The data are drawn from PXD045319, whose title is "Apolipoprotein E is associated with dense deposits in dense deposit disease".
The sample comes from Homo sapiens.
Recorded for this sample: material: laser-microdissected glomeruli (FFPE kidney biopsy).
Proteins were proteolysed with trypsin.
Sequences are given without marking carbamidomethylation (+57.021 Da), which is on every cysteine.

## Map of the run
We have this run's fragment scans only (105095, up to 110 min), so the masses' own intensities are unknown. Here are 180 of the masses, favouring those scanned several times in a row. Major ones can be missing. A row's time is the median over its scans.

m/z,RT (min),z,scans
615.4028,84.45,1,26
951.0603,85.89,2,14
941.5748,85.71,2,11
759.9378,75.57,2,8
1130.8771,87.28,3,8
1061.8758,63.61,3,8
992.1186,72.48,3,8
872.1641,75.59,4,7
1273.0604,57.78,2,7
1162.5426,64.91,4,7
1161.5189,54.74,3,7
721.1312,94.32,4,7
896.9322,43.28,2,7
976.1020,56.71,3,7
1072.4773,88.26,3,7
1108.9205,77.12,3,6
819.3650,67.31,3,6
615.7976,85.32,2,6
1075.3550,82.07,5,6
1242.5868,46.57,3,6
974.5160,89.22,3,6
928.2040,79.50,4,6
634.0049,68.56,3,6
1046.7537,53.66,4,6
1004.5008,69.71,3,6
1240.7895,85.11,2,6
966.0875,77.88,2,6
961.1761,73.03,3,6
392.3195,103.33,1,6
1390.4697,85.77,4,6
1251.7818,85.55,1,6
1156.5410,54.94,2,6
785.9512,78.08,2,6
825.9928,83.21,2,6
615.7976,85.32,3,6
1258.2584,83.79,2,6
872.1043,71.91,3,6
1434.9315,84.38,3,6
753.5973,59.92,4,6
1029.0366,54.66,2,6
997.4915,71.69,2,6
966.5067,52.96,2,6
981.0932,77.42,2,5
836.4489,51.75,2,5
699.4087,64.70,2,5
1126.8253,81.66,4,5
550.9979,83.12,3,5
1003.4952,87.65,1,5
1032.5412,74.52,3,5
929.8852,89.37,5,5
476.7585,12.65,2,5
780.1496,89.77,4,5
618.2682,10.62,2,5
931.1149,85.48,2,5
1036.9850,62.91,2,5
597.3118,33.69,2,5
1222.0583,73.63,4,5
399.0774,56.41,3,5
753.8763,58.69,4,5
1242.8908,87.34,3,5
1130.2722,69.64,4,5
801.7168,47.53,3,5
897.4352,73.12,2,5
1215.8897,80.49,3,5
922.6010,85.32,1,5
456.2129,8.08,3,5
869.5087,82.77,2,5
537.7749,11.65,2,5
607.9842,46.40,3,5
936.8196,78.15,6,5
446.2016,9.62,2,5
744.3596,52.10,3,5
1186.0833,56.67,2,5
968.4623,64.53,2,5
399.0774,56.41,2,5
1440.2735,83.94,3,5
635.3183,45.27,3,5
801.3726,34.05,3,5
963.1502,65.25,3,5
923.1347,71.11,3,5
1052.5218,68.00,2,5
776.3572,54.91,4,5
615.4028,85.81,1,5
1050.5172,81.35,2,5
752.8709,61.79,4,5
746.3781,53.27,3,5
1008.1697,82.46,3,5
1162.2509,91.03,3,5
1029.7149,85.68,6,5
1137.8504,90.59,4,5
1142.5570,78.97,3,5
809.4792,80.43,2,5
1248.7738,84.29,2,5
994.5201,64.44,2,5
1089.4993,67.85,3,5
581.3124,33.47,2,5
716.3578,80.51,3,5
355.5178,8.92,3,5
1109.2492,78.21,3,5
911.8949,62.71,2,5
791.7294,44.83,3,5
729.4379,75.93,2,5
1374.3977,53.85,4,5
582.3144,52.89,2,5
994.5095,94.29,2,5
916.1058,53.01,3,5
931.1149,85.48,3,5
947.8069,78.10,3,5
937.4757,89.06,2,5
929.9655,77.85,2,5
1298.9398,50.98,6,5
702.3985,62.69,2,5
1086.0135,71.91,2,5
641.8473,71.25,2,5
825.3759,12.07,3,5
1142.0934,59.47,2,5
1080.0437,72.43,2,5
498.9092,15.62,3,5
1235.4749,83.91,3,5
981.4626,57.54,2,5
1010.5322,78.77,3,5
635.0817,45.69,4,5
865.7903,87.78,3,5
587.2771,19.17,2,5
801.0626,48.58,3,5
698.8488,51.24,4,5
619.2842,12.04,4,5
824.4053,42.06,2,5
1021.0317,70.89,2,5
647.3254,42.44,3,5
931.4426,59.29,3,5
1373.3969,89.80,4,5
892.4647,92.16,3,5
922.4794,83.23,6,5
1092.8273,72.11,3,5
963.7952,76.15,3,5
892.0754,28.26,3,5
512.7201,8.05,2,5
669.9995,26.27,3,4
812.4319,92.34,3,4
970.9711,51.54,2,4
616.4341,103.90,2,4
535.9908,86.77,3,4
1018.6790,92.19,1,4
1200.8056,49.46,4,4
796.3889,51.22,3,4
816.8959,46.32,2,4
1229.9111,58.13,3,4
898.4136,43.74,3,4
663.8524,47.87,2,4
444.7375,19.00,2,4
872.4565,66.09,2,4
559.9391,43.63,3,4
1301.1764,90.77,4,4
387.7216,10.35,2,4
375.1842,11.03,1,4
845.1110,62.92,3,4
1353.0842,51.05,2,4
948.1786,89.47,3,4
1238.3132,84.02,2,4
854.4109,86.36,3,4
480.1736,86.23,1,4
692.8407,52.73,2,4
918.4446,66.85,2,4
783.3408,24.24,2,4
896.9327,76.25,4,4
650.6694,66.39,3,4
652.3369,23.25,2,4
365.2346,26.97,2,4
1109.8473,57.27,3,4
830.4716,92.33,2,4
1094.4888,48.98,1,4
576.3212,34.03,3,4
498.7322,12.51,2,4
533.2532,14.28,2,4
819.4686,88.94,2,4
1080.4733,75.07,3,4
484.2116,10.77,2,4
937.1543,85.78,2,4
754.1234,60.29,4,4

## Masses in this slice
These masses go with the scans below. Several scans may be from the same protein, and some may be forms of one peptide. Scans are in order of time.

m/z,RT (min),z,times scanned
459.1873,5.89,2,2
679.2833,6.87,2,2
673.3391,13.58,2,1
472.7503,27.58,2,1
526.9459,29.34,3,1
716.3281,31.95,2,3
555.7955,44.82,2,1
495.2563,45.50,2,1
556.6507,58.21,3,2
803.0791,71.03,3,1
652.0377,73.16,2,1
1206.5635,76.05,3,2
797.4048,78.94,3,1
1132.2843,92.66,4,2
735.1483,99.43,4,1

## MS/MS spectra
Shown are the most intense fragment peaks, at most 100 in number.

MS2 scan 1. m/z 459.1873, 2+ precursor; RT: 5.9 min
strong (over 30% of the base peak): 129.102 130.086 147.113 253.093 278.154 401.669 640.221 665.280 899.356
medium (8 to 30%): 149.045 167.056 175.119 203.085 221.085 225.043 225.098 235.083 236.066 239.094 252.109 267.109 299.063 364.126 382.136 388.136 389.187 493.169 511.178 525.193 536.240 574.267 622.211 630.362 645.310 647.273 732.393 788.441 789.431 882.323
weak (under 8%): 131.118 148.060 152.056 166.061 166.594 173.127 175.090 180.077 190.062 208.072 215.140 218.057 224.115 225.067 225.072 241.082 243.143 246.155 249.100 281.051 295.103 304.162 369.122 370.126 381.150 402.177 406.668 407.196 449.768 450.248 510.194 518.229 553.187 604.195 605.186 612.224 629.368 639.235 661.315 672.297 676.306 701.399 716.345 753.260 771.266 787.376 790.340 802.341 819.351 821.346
Best hit: N(deam)HEEEMK - high
Protein: Keratin, type I cytoskeletal 10 (KRT10, P13645) (or a close relative), a common contaminant
Labelled peaks:
ion	m/z
y1	147.113
y2	278.154
y3	407.196
y4	536.240
y5	665.280
y6	802.341
y6 2+	401.669
b2	253.093
b3	382.136
b4	511.178
b5	640.221
b6	771.266
y1-H2O	129.102
y1-NH3	130.086
y3-H2O	389.187
y4-H2O	518.229
y5-H2O	647.273
b2-H2O	235.083
b2-NH3	236.066
b3-H2O	364.126
b4-H2O	493.169
b5-H2O	622.211
a2	225.098
a5	612.224
internal HE-H2O	249.100
internal HE	267.109
internal EEE-H2O	370.126
internal EEE	388.136
internal HEEE	525.193

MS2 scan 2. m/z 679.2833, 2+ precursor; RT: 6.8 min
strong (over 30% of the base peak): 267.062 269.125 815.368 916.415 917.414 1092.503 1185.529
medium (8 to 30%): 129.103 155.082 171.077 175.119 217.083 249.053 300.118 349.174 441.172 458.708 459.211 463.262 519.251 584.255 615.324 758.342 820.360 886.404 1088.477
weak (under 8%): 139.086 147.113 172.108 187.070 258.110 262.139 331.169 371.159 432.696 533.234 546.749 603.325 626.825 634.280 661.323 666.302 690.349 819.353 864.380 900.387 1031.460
Best hit: GDPGNPGQ(deam)DSQER - fairly high
Protein: Collagen alpha-3(VI) chain (COL6A3, P12111)
Labelled peaks:
ion	m/z
y1	175.119
y4	519.251
y5	634.280
y7	820.360
y8	917.414
y8 2+	459.211
y9	1031.460
y10	1088.477
y11	1185.529
b5	441.172
y8-NH3	900.387
y11-H2O 2+	584.255
internal PGN	269.125

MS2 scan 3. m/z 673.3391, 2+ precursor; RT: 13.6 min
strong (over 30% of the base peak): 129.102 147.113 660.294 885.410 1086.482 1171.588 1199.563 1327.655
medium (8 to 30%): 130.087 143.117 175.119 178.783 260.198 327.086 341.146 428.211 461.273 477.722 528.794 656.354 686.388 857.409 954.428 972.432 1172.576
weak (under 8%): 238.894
Best hit: SSDRVDGPASNLK - high
Protein: Collagen alpha-3(VI) chain (COL6A3, P12111)
Labelled peaks:
ion	m/z
y1	147.113
y2	260.198
y4	461.273
y7	686.388
y10 2+	528.794
y11	1171.588
b6	660.294
b9	885.410
b10	972.432
b11	1086.482
b12	1199.563
y1-H2O	129.102
y1-NH3	130.087
b10-H2O	954.428
b10-H2O 2+	477.722
a9	857.409
internal DGPA	341.146

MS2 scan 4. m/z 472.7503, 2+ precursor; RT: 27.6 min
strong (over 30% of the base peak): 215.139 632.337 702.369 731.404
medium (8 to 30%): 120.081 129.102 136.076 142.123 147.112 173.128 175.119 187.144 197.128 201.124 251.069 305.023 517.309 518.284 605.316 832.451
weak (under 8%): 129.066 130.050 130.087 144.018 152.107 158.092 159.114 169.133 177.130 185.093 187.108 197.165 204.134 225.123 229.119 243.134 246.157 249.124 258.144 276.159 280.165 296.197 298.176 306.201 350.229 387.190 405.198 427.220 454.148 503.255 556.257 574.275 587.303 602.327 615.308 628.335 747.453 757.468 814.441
Best hit: ELPSLEQ(deam)K - high
Protein: Collagen alpha-3(VI) chain (COL6A3, P12111)
Labelled peaks:
ion	m/z
y1	147.112
y2	276.159
y3	405.198
y4	518.284
y5	605.316
y6	702.369
b2	243.134
b4	427.220
y1-H2O	129.102
y1-NH3	130.087
y2-H2O	258.144
y3-H2O	387.190
y5-H2O	587.303
b2-H2O	225.123
a2	215.139
internal LPS-H2O	280.165
internal LPS	298.176

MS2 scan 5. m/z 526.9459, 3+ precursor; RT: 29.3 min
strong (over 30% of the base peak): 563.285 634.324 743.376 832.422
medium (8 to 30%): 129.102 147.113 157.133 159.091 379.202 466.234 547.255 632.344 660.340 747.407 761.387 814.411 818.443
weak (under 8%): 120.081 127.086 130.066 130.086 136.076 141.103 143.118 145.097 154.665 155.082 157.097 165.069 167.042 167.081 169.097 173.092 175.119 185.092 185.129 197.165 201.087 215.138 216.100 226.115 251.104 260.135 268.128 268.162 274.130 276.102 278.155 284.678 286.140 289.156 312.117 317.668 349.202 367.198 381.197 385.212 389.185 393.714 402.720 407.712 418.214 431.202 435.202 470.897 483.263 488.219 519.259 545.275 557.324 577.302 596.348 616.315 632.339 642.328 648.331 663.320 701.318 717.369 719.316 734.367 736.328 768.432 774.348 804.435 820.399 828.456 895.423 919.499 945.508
Best hit: RSDTSLTWNSVKGK - low
Protein: Lactotransferrin (LTF, P02788), if the peptide is right
Labelled peaks:
ion	m/z
y1	147.113
y8	919.499
b5	547.255
b5 2+	274.130
b6	660.340
b7	761.387
b7 2+	381.197
y1-H2O	129.102
y1-NH3	130.086
b6-H2O	642.328
b7-H2O	743.376
a5	519.259
a6	632.344
W immonium	159.091

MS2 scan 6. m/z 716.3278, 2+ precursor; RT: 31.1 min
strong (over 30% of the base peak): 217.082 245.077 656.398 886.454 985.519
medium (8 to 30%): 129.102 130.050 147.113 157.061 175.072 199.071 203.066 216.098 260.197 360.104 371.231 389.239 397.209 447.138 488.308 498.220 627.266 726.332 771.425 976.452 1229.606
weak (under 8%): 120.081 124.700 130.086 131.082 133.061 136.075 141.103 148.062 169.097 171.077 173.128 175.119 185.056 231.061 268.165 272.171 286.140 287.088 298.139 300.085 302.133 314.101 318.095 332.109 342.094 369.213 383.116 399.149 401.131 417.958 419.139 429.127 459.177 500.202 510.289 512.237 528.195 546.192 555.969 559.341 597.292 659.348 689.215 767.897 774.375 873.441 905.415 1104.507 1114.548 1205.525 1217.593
Best hit: SDDEVDDPAVELK - high
Protein: Collagen alpha-3(VI) chain (COL6A3, P12111)
Labelled peaks:
ion	m/z
y1	147.113
y2	260.197
y3	389.239
y4	488.308
y5	559.341
y6	656.398
y7	771.425
y8	886.454
y9	985.519
b2	203.066
b3	318.095
b4	447.138
y1-H2O	129.102
y1-NH3	130.086
y3-H2O	371.231
b2-H2O	185.056
b3-H2O	300.085
b4-H2O	429.127
b5-H2O	528.195
a2	175.072
a4	419.139
internal PA-CO	141.103
internal PA	169.097
internal DE-CO	217.082
internal DD	231.061
internal DE	245.077
internal PAV	268.165
internal DDE-H2O	342.094
internal DDE	360.104
internal PAVE	397.209
internal DDPA	399.149
internal PAVEL	510.289

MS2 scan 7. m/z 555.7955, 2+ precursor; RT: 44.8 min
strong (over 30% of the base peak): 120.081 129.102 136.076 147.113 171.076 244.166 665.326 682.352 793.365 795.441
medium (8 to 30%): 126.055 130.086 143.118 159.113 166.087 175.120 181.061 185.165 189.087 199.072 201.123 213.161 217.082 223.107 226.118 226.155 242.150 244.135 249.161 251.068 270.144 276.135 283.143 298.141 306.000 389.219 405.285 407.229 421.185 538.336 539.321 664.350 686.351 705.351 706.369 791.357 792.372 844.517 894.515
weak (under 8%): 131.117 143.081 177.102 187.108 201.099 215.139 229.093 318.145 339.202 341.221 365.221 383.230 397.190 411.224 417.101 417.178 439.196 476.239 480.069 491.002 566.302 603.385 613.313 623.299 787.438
Best hit: ESVLQFYPK - high
Protein: SUMO-activating enzyme subunit 2 (UBA2, Q9UBT2)
Labelled peaks:
ion	m/z
y1	147.113
y2	244.166
y3	407.229
y5	682.352
y6	795.441
y7	894.515
b2	217.082
y1-H2O	129.102
y1-NH3	130.086
y2-H2O	226.155
y3-H2O	389.219
y5-NH3	665.326
b2-H2O	199.072
b3-H2O	298.141
b4-H2O	411.224
b6-H2O	686.351
a2	189.087
internal SV-CO	159.113
internal VL-CO	185.165
internal SV	187.108
internal VL	213.161
internal LQ	242.150
internal QF	276.135
internal VLQ	341.221
internal QFY	439.196
F immonium	120.081
Y immonium	136.076

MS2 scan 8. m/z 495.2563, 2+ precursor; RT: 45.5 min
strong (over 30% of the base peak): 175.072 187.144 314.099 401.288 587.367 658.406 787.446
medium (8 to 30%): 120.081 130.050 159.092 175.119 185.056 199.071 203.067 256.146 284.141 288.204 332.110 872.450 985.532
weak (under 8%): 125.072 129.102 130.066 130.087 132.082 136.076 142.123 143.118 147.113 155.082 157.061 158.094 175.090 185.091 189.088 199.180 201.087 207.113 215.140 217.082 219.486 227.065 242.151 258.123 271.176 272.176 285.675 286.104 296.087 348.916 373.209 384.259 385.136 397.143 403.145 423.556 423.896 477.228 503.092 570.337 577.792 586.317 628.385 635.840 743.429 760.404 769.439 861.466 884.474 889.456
Best hit: DSEAWLLR - high
Protein: Protein crumbs homolog 2 (CRB2, Q5IJ48)
Labelled peaks:
ion	m/z
y1	175.119
y2	288.204
y3	401.288
y4	587.367
y5	658.406
y6	787.446
b2	203.067
b3	332.110
b4	403.145
y1-NH3	158.094
y2-NH3	271.176
y3-NH3	384.259
y4-NH3	570.337
y4-NH3 2+	285.675
y6-H2O	769.439
b2-H2O	185.056
b3-H2O	314.099
b4-H2O	385.136
a2	175.072
internal SE-CO	189.088
internal SE-H2O	199.071
internal EA	201.087
internal SE	217.082
internal AW	258.123
W immonium	159.092

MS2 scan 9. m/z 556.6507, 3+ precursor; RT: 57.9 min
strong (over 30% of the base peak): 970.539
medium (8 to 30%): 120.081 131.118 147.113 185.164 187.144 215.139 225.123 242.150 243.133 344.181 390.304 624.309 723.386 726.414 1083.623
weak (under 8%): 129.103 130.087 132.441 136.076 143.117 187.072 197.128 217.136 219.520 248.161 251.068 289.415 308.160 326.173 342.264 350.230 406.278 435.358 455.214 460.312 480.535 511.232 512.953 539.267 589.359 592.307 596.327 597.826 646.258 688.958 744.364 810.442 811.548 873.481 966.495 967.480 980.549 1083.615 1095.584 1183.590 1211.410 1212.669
Best hit: LQTLEIPFHEIVTK - high
Protein: Podocin (NPHS2, Q9NP85)
Labelled peaks:
ion	m/z
y1	147.113
y2	248.161
y4	460.312
y5	589.359
y6	726.414
y7	873.481
y8	970.539
y9	1083.623
y10	1212.669
b2	242.150
y1-H2O	129.103
y1-NH3	130.087
y10-H2O 2+	597.826
b2-NH3	225.123
b3-NH3	326.173
internal TL-CO	187.144
internal TL-H2O	197.128
internal TL	215.139
internal LE	243.133
internal TLE	344.181
internal PFHE	511.232
internal PFHEIV	723.386
F immonium	120.081

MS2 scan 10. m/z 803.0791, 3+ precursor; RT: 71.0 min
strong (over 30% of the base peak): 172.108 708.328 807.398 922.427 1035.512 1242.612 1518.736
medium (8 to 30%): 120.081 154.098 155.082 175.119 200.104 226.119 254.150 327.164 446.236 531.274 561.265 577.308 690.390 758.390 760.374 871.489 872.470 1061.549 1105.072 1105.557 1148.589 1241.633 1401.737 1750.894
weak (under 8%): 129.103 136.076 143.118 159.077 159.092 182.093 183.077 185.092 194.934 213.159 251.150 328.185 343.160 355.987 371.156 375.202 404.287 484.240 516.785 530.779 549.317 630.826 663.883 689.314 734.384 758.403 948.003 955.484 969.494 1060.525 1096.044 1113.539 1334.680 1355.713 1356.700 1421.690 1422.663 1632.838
Best hit: QAPQTIHLPSGEILDVFDAAER - high
Protein: Cytoplasmic aconitate hydratase (ACO1, P21399)
Labelled peaks:
ion	m/z
y1	175.119
y3	375.202
y4	446.236
y5	561.265
y6	708.328
y7	807.398
y8	922.427
y9	1035.512
y10	1148.589
y12	1334.680
y13	1421.690
y14	1518.736
b2	200.104
y16-H2O	1750.894
y20-NH3 2+	1096.044
b2-H2O	182.093
b2-NH3	183.077
b7-H2O	758.390
b8-H2O	871.489
b8-NH3	872.470
b12-H2O	1241.633
b12-NH3	1242.612
b13-NH3	1355.713
a2	172.108
internal PS	185.092
internal PQ	226.119
internal IH	251.150
internal PQT	327.164
internal LDV	328.185
internal PSGE	371.156
internal PSGEI	484.240
internal PQTIH	577.308
internal PQTIHL	690.390
F immonium	120.081

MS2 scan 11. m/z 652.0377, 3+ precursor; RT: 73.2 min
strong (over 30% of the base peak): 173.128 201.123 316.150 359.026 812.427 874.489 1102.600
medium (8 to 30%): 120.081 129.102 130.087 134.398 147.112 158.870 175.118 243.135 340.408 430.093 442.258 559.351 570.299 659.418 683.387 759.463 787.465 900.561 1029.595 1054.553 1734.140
Best hit: RN(deam)VQALEIELQSQLALK - low; RNVQ(deam)ALEIELQSQLALK - very low
The peaks do not settle the modification site.
Protein: Keratin, type I cytoskeletal 10 (KRT10, P13645) (or a close relative), a common contaminant
Labelled peaks for the first candidate:
ion	m/z
y1	147.112
y6	659.418
y7	787.465
y8	900.561
y9	1029.595
b5	570.299
b6	683.387
b7	812.427
b9	1054.553
y1-H2O	129.102
y1-NH3	130.087
y8-NH3 2+	442.258

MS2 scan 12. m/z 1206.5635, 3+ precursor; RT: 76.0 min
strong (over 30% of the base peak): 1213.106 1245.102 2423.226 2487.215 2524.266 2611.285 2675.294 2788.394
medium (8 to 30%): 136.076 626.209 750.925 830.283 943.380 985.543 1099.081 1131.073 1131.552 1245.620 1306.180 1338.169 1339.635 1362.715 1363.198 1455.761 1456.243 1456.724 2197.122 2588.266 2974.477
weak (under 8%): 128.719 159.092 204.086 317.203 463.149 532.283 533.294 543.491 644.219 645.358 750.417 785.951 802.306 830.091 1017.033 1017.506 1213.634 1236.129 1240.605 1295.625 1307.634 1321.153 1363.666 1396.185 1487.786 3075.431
Best hit: N(deam)DYSYWLSTPEPMPM(ox)SMAPITGENIRPFISR - very low; N(deam)DYSYWLSTPEPMPMSM(ox)APITGENIRPFISR - very low; N(deam)DYSYWLSTPEPMP(ox)MSMAPITGENIRPFISR - very low; N(deam)DYSYWLSTPEPM(ox)PMSMAPITGENIRPFISR - very low
The peaks do not settle the modification site.
Protein: Collagen alpha-1(IV) chain (COL4A1, P02462)
Labelled peaks for the first candidate:
ion	m/z
y11 2+	645.358
y13 2+	750.417
y14 2+	785.951
y18 2+	1017.033
y20 2+	1131.073
y22	2487.215
y23	2588.266
y24	2675.294
y24 2+	1338.169
y25	2788.394
y26	2974.477
b5	644.219
b6	830.283
b7	943.380
y8-NH3	985.543
y20-CH4SO	2197.122
y22-CH4SO	2423.226
y23-CH4SO	2524.266
b4-H2O	463.149
b5-H2O	626.209
a6	802.306
Y immonium	136.076
W immonium	159.092
y13 2+ isotope	750.925

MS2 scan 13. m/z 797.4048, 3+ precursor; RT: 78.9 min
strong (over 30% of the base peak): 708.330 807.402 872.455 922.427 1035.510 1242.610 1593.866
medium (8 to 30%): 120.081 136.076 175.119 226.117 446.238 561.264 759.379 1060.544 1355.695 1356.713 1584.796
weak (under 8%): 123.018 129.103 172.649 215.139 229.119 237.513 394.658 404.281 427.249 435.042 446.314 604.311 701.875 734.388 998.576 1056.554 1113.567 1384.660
Relative to scan 10, the neutral mass is about 17.02 Da lighter. Shared peaks include scan 10's y1, y4, y5, y6, y7, y8 and y9.
Best hit: (pyro)-QAPQTIHLPSGEILDVFDAAER - high
Protein: Cytoplasmic aconitate hydratase (ACO1, P21399)
Labelled peaks:
ion	m/z
y1	175.119
y4	446.238
y5	561.264
y6	708.330
y7	807.402
y8	922.427
y9	1035.510
b7	759.379
b8	872.455
b10	1056.554
b11	1113.567
b12	1242.610
b13	1355.695
b6-H2O	604.311
internal TI	215.139
internal PQ	226.117
internal LD	229.119
F immonium	120.081

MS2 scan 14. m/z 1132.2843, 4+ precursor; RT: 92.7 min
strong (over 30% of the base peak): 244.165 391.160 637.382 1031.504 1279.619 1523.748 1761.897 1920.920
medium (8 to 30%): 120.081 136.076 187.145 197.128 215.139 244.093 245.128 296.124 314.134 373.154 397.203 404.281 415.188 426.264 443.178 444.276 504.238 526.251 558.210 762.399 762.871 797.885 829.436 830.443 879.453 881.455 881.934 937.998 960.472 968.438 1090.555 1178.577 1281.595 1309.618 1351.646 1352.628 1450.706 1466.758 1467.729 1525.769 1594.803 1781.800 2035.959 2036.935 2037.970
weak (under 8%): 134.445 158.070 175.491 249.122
Best hit: ITVEEALAHPYLEQYYDPTDEPVAEEPFTFAMELDDLPK - fairly high
Protein: Mitogen-activated protein kinase 3 (MAPK3, P27361)
Labelled peaks:
ion	m/z
y2	244.165
y7	829.436
y8	960.472
y9	1031.504
y10	1178.577
y11	1279.619
y13	1523.748
y15	1781.800
b2	215.139
b13	1466.758
b14	1594.803
b15 2+	879.453
b16	1920.920
b17	2035.959
b2-H2O	197.128
a2	187.145
internal DPT-H2O	296.124
internal DPT	314.134
internal PTDE	443.178
internal PVAEE	526.251
F immonium	120.081
Y immonium	136.076
Another precursor seems to contribute: ENFIPTIVNFSAEEISDAIR (2+), giving b2 244.093, b3 391.160, y12 1351.646, y13 1450.706, y16 1761.897

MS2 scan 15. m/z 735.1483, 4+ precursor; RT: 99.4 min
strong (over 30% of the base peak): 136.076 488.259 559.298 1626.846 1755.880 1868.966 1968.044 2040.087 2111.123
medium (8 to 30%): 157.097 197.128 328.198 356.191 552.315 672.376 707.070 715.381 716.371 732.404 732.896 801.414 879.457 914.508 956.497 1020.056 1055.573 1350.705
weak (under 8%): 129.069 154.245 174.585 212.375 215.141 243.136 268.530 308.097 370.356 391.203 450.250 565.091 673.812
Best hit: VGAGAPVYLAAVLEYLTAEILELAGNAAR, carrying a sodium ion in place of a proton (+21.982 Da) at an undetermined site - fairly high
Protein: Histone H2AX (H2AX, P16104) (or a close relative)
Labelled peaks:
ion	m/z
y5	488.259
y6	559.298
y7	672.376
y8	801.414
y9	914.508
y13	1350.705
y14 2+	732.404
y15	1626.846
y16	1755.880
y17	1868.966
y18	1968.044
y19 2+	1020.056
y20 2+	1055.573
b2	157.097
b5	356.191
b7	552.315
b8	715.381
a5	328.198
internal PV	197.128
internal LT	215.141
internal LE	243.136
Y immonium	136.076

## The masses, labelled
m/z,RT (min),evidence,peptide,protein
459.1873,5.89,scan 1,N(deam)HEEEMK,"KRT10 (or a close relative), a contaminant"
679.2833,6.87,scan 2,GDPGNPGQ(deam)DSQER,COL6A3
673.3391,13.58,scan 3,SSDRVDGPASNLK,COL6A3
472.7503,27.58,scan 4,ELPSLEQ(deam)K,COL6A3
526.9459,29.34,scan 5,RSDTSLTWNSVKGK (only a guess),"LTF, if the peptide is right"
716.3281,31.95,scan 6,SDDEVDDPAVELK,COL6A3
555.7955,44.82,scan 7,ESVLQFYPK,UBA2
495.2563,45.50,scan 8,DSEAWLLR,CRB2
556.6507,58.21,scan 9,LQTLEIPFHEIVTK,NPHS2
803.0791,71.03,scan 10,QAPQTIHLPSGEILDVFDAAER,ACO1
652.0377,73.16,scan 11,RN(deam)VQALEIELQSQLALK (site uncertain),"KRT10 (or a close relative), a contaminant"
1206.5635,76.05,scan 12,N(deam)DYSYWLSTPEPMPM(ox)SMAPITGENIRPFISR (site uncertain),COL4A1
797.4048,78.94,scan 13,(pyro)-QAPQTIHLPSGEILDVFDAAER,ACO1
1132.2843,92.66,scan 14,ITVEEALAHPYLEQYYDPTDEPVAEEPFTFAMELDDLPK,MAPK3
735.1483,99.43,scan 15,"VGAGAPVYLAAVLEYLTAEILELAGNAAR, carrying a sodium ion in place of a proton (+21.982 Da) at an undetermined site",H2AX (or a close relative)

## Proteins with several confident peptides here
- Scans 1 and 11: 2 peptides of Keratin, type I cytoskeletal 10 (KRT10, P13645), a common contaminant. These scans cover residues 286-292 and 370-386 of its 584 residues. 1 of the peptides could also come from a close relative.
- Scans 2, 3, 4 and 6: 4 peptides of Collagen alpha-3(VI) chain (COL6A3, P12111). These scans cover residues 952-964, 1348-1360, 1396-1403 and 2155-2167 of its 3177 residues.